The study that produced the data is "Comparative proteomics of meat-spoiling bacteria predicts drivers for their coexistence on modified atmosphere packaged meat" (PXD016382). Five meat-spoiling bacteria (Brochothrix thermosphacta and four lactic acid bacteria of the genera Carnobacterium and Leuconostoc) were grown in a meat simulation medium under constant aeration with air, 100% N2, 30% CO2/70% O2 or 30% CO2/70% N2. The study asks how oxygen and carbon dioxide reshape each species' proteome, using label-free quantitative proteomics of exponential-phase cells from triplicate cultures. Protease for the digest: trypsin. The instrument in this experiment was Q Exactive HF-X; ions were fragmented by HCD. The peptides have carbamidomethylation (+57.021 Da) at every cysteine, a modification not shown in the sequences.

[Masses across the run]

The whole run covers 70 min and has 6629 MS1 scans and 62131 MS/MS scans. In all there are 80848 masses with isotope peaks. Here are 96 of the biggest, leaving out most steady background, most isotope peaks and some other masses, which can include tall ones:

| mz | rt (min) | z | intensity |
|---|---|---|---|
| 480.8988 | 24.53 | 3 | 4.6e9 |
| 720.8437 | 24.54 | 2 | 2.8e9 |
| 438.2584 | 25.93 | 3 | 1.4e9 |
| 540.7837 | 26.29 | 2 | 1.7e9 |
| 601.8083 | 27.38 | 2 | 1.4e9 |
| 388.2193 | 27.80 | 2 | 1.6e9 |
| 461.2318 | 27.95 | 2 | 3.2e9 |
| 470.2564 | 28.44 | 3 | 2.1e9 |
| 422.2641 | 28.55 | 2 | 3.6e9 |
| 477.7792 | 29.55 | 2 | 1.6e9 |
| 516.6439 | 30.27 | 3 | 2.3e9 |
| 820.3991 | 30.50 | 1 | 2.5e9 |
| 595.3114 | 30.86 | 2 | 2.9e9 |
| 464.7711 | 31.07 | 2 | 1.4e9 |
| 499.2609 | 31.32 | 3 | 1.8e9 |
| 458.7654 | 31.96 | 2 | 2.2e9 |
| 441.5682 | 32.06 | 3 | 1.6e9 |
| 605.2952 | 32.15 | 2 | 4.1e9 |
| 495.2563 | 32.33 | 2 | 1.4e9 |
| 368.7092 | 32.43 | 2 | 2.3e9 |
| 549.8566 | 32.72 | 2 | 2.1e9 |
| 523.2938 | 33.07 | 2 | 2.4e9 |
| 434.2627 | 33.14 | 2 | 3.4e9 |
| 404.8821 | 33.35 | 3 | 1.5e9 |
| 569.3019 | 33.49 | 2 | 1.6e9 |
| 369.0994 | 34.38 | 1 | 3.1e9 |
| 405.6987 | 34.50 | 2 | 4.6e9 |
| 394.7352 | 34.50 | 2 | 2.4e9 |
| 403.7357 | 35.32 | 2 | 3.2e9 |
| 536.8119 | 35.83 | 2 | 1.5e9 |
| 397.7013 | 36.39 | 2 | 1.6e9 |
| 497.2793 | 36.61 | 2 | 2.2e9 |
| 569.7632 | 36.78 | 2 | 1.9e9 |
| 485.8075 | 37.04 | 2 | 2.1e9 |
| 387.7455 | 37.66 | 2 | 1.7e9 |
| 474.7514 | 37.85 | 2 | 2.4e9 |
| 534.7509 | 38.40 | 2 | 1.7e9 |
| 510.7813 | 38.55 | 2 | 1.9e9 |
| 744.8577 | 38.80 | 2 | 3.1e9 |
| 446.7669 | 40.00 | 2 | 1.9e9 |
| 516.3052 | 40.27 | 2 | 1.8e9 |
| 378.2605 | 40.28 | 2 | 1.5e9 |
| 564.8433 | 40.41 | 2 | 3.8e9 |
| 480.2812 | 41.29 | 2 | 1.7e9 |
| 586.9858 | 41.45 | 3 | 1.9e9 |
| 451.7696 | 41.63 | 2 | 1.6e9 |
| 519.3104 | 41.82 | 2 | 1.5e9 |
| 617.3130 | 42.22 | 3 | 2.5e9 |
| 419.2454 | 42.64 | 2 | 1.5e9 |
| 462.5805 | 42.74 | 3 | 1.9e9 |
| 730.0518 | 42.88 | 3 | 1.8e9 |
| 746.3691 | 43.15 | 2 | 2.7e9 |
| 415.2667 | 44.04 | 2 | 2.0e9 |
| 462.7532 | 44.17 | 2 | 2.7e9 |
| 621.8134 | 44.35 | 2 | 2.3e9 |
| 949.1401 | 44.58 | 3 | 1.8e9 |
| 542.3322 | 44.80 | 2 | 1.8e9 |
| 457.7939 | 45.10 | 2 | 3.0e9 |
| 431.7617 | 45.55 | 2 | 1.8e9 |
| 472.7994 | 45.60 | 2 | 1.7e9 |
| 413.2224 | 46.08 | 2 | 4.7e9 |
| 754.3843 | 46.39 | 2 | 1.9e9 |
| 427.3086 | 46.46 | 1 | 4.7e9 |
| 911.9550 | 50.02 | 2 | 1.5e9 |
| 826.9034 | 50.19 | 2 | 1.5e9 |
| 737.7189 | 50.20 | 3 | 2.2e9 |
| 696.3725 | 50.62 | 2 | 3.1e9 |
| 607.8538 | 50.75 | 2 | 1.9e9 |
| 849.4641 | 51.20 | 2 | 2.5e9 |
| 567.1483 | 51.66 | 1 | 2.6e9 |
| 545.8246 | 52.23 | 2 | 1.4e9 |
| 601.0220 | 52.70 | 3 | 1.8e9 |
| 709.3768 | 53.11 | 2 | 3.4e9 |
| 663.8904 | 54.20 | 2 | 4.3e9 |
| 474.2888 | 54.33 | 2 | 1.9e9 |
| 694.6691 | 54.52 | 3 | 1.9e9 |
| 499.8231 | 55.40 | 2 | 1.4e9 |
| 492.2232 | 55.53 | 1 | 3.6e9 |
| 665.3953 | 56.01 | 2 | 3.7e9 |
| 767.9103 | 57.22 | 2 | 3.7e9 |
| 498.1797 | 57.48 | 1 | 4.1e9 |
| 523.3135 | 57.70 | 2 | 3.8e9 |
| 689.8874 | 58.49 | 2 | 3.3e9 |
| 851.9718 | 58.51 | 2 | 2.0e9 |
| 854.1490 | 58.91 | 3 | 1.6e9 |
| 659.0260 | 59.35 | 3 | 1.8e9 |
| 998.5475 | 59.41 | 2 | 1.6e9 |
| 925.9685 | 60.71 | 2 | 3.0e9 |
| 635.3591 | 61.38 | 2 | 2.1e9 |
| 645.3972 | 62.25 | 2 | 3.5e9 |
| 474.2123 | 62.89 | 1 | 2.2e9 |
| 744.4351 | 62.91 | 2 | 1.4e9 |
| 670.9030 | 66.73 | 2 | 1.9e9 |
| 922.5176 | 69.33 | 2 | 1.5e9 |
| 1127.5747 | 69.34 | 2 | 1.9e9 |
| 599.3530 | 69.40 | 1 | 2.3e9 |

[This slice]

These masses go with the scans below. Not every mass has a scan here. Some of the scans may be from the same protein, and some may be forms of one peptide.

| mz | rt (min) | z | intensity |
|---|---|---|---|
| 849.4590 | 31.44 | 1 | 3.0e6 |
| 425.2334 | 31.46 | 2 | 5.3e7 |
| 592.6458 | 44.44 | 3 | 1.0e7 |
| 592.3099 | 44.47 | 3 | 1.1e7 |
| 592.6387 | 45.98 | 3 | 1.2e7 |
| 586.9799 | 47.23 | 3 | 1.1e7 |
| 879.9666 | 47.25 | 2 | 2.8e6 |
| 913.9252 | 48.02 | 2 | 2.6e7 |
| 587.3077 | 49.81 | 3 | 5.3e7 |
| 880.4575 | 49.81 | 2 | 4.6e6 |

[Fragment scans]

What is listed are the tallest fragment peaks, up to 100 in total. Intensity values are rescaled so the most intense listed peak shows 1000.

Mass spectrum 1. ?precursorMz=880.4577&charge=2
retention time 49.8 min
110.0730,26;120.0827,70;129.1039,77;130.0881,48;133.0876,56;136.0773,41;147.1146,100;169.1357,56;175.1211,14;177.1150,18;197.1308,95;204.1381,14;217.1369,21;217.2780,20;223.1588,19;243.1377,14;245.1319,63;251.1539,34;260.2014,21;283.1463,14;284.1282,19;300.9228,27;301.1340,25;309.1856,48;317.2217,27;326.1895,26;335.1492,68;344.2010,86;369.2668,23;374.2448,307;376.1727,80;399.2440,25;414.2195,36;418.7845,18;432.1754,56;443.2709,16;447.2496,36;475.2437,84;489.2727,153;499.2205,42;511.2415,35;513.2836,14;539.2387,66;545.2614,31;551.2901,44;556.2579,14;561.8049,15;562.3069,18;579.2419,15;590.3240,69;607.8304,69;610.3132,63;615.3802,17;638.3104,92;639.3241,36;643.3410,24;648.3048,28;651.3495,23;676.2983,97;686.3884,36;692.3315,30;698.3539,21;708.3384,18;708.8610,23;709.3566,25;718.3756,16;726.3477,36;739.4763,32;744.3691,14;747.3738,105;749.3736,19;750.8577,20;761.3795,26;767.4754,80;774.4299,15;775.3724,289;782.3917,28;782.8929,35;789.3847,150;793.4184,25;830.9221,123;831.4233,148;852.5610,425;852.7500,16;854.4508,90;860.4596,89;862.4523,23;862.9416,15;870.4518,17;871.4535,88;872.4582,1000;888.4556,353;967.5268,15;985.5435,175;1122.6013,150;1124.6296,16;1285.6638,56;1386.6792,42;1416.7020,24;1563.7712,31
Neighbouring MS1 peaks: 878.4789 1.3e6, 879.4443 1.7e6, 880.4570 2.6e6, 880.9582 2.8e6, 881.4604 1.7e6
Leading candidate: VPFMYHIPGQTN[Deamidated]GGIK (0.99)
Protein: LTA synthase family protein (RAK27_01145, A0AAW9K4K4)
Assignments: 110.0730 H immonium, 120.0827 F immonium, 129.1039 y1-H2O, 130.0881 y1-NH3, 136.0773 Y immonium, 147.1146 y1, 169.1357 a2, 197.1308 b2, 217.1369 internal-PF-CO, 223.1588 internal-HI-CO, 245.1319 internal-PF, 251.1539 internal-HI, 260.2014 y2, 301.1340 internal-YH, 317.2217 y3, 326.1895 b3-H2O, 344.2010 b3, 374.2448 y4, 376.1727 internal-PFM, 414.2195 internal-YHI, 432.1754 internal-MYH, 447.2496 a4, 475.2437 b4, 489.2727 y5, 499.2205 internal-PGQTN[Deamidated], 539.2387 internal-PFMY, 545.2614 internal-MYHI, 561.8049 y11^2, 562.3069 y11^2 iso1, 579.2419 internal-FMYH, 590.3240 y6, 610.3132 a5, 638.3104 b5, 643.3410 y12^2, 676.2983 internal-PFMYH, 708.8610 y13^2, 709.3566 y13^2 iso1, 718.3756 y7, 747.3738 a6, 750.8577 b14^2, 775.3724 b6, 782.3917 y14^2, 782.8929 y14^2 iso1, 789.3847 internal-PFMYHI, 830.9221 y15^2, 831.4233 y15^2 iso1, 854.4508 y9-H2O, 860.4596 a7, 870.4518 b7-H2O, 871.4535 precursor-H2O^2, 872.4582 y9, 888.4556 b7, 967.5268 y10-H2O, 985.5435 y10, 1122.6013 y11, 1285.6638 y12, 1386.6792 b12, 1416.7020 y13, 1563.7712 y14

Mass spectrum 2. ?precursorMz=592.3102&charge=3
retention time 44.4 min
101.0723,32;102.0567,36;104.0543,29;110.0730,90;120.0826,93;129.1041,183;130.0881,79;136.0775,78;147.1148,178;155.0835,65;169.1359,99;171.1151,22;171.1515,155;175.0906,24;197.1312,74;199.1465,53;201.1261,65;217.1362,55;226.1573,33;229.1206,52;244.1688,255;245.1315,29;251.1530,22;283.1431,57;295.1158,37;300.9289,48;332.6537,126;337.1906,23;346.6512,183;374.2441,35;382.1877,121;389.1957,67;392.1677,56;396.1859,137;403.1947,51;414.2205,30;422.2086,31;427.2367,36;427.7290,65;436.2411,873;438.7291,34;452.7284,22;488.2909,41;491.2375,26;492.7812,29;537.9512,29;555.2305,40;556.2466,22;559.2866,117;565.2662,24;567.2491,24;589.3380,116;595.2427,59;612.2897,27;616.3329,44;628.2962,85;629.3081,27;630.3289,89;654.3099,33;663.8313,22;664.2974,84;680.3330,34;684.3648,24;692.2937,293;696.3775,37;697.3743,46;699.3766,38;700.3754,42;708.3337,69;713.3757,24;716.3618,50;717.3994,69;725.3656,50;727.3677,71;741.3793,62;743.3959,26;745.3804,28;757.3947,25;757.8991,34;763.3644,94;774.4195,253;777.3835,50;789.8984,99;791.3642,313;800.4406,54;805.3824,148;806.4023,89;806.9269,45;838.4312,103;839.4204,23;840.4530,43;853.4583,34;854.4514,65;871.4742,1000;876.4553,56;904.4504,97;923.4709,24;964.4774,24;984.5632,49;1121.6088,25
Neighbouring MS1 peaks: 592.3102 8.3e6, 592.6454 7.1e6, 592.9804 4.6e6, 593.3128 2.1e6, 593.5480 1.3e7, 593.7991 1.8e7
Relative to scan 1, this peptide measures about 15.01 Da heavier. The peaks in common include that scan's b2, y1 and y4. Shifted by that mass, divided by the ion's charge: scan 1's y13^2 to 716.3618, y14^2 to 789.8984, y15^2 to 838.4312.
Leading candidate: VPFM[Oxidation]YHIPGQTNGGIK (0.99)
Protein: LTA synthase family protein (RAK27_01145, A0AAW9K4K4)
Assignments: 101.0723 Q immonium, 104.0543 M immonium, 110.0730 H immonium, 120.0826 F immonium, 129.1041 y1-H2O, 130.0881 y1-NH3, 136.0775 Y immonium, 147.1148 y1, 155.0835 internal-PG, 169.1359 a2, 171.1151 internal-GI, 197.1312 b2, 217.1362 internal-PF-CO, 245.1315 internal-PF, 251.1530 internal-HI, 283.1431 internal-PGQ, 295.1158 internal-FM[Oxidation], 374.2441 y4, 392.1677 internal-PFM[Oxidation], 396.1859 b6^2, 414.2205 internal-YHI, 427.2367 y9-H2O^2, 427.7290 y9-NH3^2, 436.2411 y9^2, 452.7284 b7^2, 488.2909 y5, 491.2375 b4, 492.7812 y10^2, 555.2305 internal-PFM[Oxidation]Y, 559.2866 y15^3, 589.3380 y6, 595.2427 internal-FM[Oxidation]YH, 654.3099 b5, 684.3648 y13-CH4SO^2, 692.2937 internal-PFM[Oxidation]YH, 700.3754 y7-NH3, 716.3618 y13^2, 717.3994 y7, 727.3677 b6-CH4SO, 757.3947 y8-NH3, 757.8991 y14-CH4SO^2, 763.3644 a6, 774.4195 y8, 789.8984 y14^2, 791.3642 b6, 805.3824 internal-PFM[Oxidation]YHI, 806.4023 b15-NH3^2, 838.4312 y15^2, 840.4530 b7-CH4SO, 853.4583 y9-H2O, 854.4514 y9-NH3, 871.4742 y9, 876.4553 a7, 904.4504 b7, 984.5632 y10

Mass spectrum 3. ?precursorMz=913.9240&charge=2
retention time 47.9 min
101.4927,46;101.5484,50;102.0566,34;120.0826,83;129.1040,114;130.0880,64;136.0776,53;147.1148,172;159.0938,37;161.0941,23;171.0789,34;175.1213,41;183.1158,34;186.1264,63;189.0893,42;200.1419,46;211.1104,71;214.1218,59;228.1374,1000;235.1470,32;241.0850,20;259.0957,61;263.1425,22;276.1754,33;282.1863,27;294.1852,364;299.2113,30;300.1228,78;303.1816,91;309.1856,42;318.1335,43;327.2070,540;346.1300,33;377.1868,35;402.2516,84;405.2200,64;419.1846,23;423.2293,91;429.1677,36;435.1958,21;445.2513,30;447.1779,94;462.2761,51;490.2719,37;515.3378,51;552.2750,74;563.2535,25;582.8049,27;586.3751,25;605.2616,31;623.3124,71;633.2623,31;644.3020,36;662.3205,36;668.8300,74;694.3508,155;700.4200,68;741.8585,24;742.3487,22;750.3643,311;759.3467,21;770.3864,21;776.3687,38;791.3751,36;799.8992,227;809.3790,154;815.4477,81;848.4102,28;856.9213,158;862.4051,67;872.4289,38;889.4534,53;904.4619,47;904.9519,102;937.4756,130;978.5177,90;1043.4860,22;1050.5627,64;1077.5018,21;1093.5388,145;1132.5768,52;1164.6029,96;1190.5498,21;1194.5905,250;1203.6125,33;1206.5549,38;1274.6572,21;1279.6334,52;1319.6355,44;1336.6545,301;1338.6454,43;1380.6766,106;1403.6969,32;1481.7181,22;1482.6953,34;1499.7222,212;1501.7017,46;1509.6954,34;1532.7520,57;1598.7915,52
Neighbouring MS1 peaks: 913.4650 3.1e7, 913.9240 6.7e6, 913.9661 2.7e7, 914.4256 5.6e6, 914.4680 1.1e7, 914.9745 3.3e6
Leading candidate: TSEEWTDYDNALVQR (0.99)
Protein: LTA synthase family protein (RAK27_01145, A0AAW9K4K4)
Assignments: 102.0566 E immonium, 136.0776 Y immonium, 159.0938 W immonium, 161.0941 a2, 171.0789 b2-H2O, 175.1213 y1, 189.0893 b2, 300.1228 b3-H2O, 303.1816 y2, 318.1335 b3, 402.2516 y3, 419.1846 a4, 429.1677 b4-H2O, 447.1779 b4, 515.3378 y4, 586.3751 y5, 605.2616 a5, 633.2623 b5, 700.4200 y6, 815.4477 y7, 978.5177 y8, 1093.5388 y9, 1194.5905 y10, 1380.6766 y11
Likely also present: INVYGDNLKDAAEEFK (2+, m/z 913.47): 147.1148 y1, 228.1374 b2, 294.1852 y2, 327.2070 b3, 423.2293 y3, 490.2719 b4, 552.2750 y4, 623.3124 y5, 662.3205 b6, 694.3508 y6, 776.3687 b7, 809.3790 y7, 889.4534 b8, 937.4756 y8, 1050.5627 y9, 1132.5768 b10, 1164.6029 y10, 1203.6125 b11, 1274.6572 b12, 1279.6334 y11, 1336.6545 y12, 1403.6969 b13, 1499.7222 y13, 1532.7520 b14, 1598.7915 y14

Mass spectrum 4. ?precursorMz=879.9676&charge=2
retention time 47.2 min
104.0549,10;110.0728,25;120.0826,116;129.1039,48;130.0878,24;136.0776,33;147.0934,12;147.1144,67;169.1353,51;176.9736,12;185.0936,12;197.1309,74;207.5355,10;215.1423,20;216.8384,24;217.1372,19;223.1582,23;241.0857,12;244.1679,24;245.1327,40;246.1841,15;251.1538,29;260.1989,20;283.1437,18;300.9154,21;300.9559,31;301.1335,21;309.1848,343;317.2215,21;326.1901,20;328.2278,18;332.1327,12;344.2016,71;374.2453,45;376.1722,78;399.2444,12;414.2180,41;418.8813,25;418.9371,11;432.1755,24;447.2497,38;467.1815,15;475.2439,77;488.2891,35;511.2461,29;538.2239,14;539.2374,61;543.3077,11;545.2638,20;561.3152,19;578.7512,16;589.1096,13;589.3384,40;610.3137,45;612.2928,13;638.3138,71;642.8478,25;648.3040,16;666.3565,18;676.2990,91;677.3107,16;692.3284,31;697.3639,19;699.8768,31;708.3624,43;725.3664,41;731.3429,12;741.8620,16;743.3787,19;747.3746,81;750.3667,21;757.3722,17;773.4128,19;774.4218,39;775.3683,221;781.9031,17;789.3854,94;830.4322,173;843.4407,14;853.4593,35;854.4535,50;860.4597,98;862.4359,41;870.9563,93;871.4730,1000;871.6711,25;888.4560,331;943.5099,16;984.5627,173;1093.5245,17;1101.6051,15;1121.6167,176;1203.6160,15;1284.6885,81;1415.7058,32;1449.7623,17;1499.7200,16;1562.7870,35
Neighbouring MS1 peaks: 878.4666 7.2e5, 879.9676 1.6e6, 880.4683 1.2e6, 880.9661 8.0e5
Compared with scan 1, the neutral mass is about 0.98 Da lighter. The peaks in common include scan 1's b4, b5, b6, b7, y1, y2, y3 and y4. Shifted by that mass, divided by the ion's charge: scan 1's b14^2 to 750.3667, y5 to 488.2891, y6 to 589.3384, y9 to 871.4730, y10 to 984.5627.
Leading candidate: VPFMYHIPGQTNGGIK (0.99)
Protein: LTA synthase family protein (RAK27_01145, A0AAW9K4K4)
Assignments: 104.0549 M immonium, 110.0728 H immonium, 120.0826 F immonium, 129.1039 y1-H2O, 130.0878 y1-NH3, 136.0776 Y immonium, 147.1144 y1, 169.1353 a2, 197.1309 b2, 217.1372 internal-PF-CO, 223.1582 internal-HI-CO, 245.1327 internal-PF, 251.1538 internal-HI, 260.1989 y2, 283.1437 internal-PGQ, 301.1335 internal-YH, 317.2215 y3, 326.1901 b3-H2O, 344.2016 b3, 374.2453 y4, 376.1722 internal-PFM, 414.2180 internal-YHI, 432.1755 internal-MYH, 447.2497 a4, 475.2439 b4, 488.2891 y5, 539.2374 internal-PFMY, 545.2638 internal-MYHI, 561.3152 y11^2, 589.3384 y6, 610.3137 a5, 638.3138 b5, 642.8478 y12^2, 676.2990 internal-PFMYH, 708.3624 y13^2, 741.8620 b14-NH3^2, 747.3746 a6, 750.3667 b14^2, 774.4218 y8, 775.3683 b6, 781.9031 y14^2, 789.3854 internal-PFMYHI, 830.4322 y15^2, 853.4593 y9-H2O, 854.4535 y9-NH3, 860.4597 a7, 870.9563 precursor-H2O^2, 871.4730 y9, 888.4560 b7, 984.5627 y10, 1121.6167 y11, 1284.6885 y12, 1499.7200 b14, 1562.7870 y14

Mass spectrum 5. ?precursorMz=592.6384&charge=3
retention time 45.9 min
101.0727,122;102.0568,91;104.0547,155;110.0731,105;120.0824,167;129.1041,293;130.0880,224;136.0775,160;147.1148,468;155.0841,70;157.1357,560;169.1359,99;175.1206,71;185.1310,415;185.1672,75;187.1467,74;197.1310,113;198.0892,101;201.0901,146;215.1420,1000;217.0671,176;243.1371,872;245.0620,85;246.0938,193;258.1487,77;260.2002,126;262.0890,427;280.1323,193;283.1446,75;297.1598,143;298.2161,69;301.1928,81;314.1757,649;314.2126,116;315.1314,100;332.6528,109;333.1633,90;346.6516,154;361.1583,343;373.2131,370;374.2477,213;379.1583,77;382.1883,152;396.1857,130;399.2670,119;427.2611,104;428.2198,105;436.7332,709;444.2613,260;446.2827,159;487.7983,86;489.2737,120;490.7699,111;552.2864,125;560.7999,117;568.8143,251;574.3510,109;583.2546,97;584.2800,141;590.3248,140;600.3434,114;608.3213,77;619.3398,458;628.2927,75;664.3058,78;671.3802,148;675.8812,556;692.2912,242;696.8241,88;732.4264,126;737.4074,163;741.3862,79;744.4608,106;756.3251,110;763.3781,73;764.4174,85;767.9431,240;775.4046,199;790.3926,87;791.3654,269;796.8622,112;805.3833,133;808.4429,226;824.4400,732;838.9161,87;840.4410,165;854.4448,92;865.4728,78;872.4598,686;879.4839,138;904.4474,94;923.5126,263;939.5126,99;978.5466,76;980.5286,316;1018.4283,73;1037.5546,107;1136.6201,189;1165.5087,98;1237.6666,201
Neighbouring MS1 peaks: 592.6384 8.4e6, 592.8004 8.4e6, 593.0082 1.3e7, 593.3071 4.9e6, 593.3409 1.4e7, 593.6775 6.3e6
Relative to scan 2, the neutral mass is about 0.98 Da heavier. Recurring here: scan 2's b2, b6, b6^2, b7, y1 and y4. Shifted by that mass, divided by the ion's charge: scan 2's y5 to 489.2737, y6 to 590.3248, y8 to 775.4046, y9 to 872.4598, y9^2 to 436.7332.
Leading candidate: VPFM[Oxidation]YHIPGQTN[Deamidated]GGIK (0.98)
Protein: LTA synthase family protein (RAK27_01145, A0AAW9K4K4)
Assignments: 101.0727 Q immonium, 104.0547 M immonium, 110.0731 H immonium, 120.0824 F immonium, 129.1041 y1-H2O, 130.0880 y1-NH3, 136.0775 Y immonium, 147.1148 y1, 169.1359 a2, 197.1310 b2, 260.2002 y2, 283.1446 internal-PGQ, 374.2477 y4, 396.1857 b6^2, 428.2198 y9-NH3^2, 436.7332 y9^2, 489.2737 y5, 590.3248 y6, 692.2912 internal-PFM[Oxidation]YH, 775.4046 y8, 790.3926 y14^2, 791.3654 b6, 805.3833 internal-PFM[Oxidation]YHI, 838.9161 y15^2, 854.4448 y9-H2O, 872.4598 y9, 904.4474 b7

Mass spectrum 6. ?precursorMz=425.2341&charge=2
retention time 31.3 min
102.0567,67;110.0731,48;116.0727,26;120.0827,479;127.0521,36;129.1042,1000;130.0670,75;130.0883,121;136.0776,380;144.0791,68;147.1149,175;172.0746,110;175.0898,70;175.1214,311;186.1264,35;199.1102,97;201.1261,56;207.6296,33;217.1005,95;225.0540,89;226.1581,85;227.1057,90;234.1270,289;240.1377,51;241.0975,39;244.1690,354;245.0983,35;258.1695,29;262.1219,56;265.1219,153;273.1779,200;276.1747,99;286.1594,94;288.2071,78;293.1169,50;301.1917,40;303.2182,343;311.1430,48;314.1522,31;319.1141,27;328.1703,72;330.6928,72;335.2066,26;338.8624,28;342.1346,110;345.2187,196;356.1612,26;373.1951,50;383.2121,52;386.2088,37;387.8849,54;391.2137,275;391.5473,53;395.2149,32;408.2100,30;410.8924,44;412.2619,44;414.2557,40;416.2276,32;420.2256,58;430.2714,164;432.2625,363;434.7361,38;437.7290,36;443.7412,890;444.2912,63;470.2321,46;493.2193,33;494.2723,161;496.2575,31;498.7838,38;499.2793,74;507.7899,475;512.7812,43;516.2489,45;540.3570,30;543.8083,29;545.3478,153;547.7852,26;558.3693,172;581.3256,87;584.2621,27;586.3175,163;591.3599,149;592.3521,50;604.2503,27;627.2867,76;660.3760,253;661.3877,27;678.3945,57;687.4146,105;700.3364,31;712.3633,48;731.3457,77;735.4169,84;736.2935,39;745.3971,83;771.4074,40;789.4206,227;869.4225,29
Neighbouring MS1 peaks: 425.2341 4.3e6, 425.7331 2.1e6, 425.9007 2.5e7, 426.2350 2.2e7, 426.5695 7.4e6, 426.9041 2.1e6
Leading candidate: NGSFVTPK (0.99)
Protein: LTA synthase family protein (RAK27_01145, A0AAW9K4K4)
Assignments: 120.0827 F immonium, 129.1042 y1-H2O, 130.0883 y1-NH3, 144.0791 a2, 147.1149 y1, 172.0746 b2, 226.1581 y2-H2O, 241.0975 b3-H2O, 244.1690 y2, 330.6928 y6-H2O^2, 345.2187 y3, 416.2276 precursor-H2O^2, 444.2912 y4, 591.3599 y5, 660.3760 y6-H2O, 678.3945 y6, 735.4169 y7
Likely also present: NFKPEDIEKR (3+, m/z 425.90): 175.1214 y1, 262.1219 b2, 303.2182 y2, 432.2625 y3, 545.3478 y4, 731.3457 b6, 789.4206 y6

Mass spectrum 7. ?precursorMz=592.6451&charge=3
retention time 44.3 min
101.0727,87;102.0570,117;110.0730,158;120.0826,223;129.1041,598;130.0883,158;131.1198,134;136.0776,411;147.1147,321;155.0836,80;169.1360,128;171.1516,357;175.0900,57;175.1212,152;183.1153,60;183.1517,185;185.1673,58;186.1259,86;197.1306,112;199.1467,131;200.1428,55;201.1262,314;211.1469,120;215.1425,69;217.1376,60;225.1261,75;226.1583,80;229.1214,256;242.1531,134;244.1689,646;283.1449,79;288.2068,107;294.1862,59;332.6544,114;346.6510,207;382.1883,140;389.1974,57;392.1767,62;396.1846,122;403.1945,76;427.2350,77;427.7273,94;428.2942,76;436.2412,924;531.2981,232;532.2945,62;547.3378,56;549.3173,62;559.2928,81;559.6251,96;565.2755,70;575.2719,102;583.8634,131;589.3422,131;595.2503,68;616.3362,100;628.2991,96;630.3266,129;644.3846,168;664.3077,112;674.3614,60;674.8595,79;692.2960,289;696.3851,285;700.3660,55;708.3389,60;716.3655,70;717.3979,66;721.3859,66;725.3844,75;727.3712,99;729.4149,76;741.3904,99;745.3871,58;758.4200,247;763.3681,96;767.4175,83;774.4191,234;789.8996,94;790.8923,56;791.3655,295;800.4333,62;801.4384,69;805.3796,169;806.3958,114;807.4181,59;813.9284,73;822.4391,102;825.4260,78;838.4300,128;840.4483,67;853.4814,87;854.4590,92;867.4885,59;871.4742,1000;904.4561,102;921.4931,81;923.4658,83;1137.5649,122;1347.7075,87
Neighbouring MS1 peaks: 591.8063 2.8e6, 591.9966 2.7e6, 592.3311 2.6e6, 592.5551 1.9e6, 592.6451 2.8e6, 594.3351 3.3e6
Leading candidate: VPFM[Oxidation]YHIPGQTNGGIK as its M+1 isotope (0.98)
Protein: LTA synthase family protein (RAK27_01145, A0AAW9K4K4)
Assignments: 101.0727 Q immonium, 110.0730 H immonium, 120.0826 F immonium, 129.1041 y1-H2O, 130.0883 y1-NH3, 136.0776 Y immonium, 147.1147 y1, 169.1360 a2, 197.1306 b2, 283.1449 internal-PGQ, 396.1846 b6^2, 427.2350 y9-H2O^2, 427.7273 y9-NH3^2, 436.2412 y9^2, 589.3422 y6, 692.2960 internal-PFM[Oxidation]YH, 700.3660 y7-NH3, 716.3655 y13^2, 717.3979 y7, 763.3681 a6, 774.4191 y8, 789.8996 y14^2, 791.3655 b6, 805.3796 internal-PFM[Oxidation]YHI, 806.3958 b15-NH3^2, 838.4300 y15^2, 840.4483 b7-CH4SO, 871.4742 y9, 904.4561 b7

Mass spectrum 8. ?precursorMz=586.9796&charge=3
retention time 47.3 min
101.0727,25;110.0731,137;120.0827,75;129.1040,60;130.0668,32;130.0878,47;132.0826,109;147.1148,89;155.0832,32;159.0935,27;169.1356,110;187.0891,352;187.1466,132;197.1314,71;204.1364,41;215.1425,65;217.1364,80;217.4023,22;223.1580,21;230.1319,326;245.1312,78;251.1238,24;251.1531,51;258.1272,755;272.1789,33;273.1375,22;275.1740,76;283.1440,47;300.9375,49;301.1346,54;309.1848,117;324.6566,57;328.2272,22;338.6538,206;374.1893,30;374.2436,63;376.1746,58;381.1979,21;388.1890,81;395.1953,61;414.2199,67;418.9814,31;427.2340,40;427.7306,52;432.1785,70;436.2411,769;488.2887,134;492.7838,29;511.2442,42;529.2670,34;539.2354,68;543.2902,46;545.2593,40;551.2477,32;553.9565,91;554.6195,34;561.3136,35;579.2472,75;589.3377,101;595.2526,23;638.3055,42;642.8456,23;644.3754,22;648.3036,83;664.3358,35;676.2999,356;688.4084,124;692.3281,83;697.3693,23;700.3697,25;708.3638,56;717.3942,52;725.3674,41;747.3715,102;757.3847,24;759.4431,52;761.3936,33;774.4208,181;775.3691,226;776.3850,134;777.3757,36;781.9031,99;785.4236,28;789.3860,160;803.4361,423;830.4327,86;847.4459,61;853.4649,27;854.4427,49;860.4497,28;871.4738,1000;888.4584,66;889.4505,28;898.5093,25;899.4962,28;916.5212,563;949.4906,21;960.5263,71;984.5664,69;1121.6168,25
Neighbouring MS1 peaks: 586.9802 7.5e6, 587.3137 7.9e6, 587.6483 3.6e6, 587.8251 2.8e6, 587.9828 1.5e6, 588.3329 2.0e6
The same neutral mass as scan 4, in a different charge state and at about the same time. The peaks in common include that scan's y9, y10, y11, y11^2, y12^2, y13^2, y14^2 and y15^2.
Leading candidate: VPFMYHIPGQTNGGIK (0.99)
Protein: LTA synthase family protein (RAK27_01145, A0AAW9K4K4)
Assignments: 101.0727 Q immonium, 110.0731 H immonium, 120.0827 F immonium, 129.1040 y1-H2O, 130.0878 y1-NH3, 147.1148 y1, 169.1356 a2, 197.1314 b2, 283.1440 internal-PGQ, 374.2436 y4, 376.1746 internal-PFM, 388.1890 b6^2, 414.2199 internal-YHI, 427.2340 y9-H2O^2, 427.7306 y9-NH3^2, 432.1785 internal-MYH, 436.2411 y9^2, 488.2887 y5, 492.7838 y10^2, 539.2354 internal-PFMY, 545.2593 internal-MYHI, 553.9565 y15^3, 561.3136 y11^2, 579.2472 internal-FMYH, 589.3377 y6, 638.3055 b5, 642.8456 y12^2, 676.2999 internal-PFMYH, 700.3697 y7-NH3, 708.3638 y13^2, 717.3942 y7, 747.3715 a6, 774.4208 y8, 775.3691 b6, 781.9031 y14^2, 789.3860 internal-PFMYHI, 830.4327 y15^2, 853.4649 y9-H2O, 854.4427 y9-NH3, 871.4738 y9, 888.4584 b7, 984.5664 y10, 1121.6168 y11
Likely also present: AWIDTVNVAGK (2+, m/z 587.33): 204.1364 y2, 258.1272 b2, 275.1740 y3, 688.4084 y7, 803.4361 y8, 916.5212 y9

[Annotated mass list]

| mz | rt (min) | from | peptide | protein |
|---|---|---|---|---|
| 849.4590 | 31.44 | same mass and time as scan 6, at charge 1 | NGSFVTPK | LTA synthase family protein (A0AAW9K4K4) |
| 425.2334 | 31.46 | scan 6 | NGSFVTPK | LTA synthase family protein (A0AAW9K4K4) |
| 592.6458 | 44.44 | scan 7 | VPFM[Oxidation]YHIPGQTNGGIK as its M+1 isotope | LTA synthase family protein (A0AAW9K4K4) |
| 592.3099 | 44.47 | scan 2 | VPFM[Oxidation]YHIPGQTNGGIK | LTA synthase family protein (A0AAW9K4K4) |
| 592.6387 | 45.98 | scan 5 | VPFM[Oxidation]YHIPGQTN[Deamidated]GGIK | LTA synthase family protein (A0AAW9K4K4) |
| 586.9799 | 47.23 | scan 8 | VPFMYHIPGQTNGGIK | LTA synthase family protein (A0AAW9K4K4) |
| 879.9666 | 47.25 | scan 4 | VPFMYHIPGQTNGGIK | LTA synthase family protein (A0AAW9K4K4) |
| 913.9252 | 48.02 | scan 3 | TSEEWTDYDNALVQR | LTA synthase family protein (A0AAW9K4K4) |
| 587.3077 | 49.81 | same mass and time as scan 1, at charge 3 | VPFMYHIPGQTN[Deamidated]GGIK | LTA synthase family protein (A0AAW9K4K4) |
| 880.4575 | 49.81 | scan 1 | VPFMYHIPGQTN[Deamidated]GGIK | LTA synthase family protein (A0AAW9K4K4) |

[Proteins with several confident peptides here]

- Scans 1, 2, 3, 4, 5, 6, 7 and 8: 3 peptides of LTA synthase family protein (RAK27_01145, A0AAW9K4K4). These scans cover residues 505-535 and 582-589 of its 724 residues.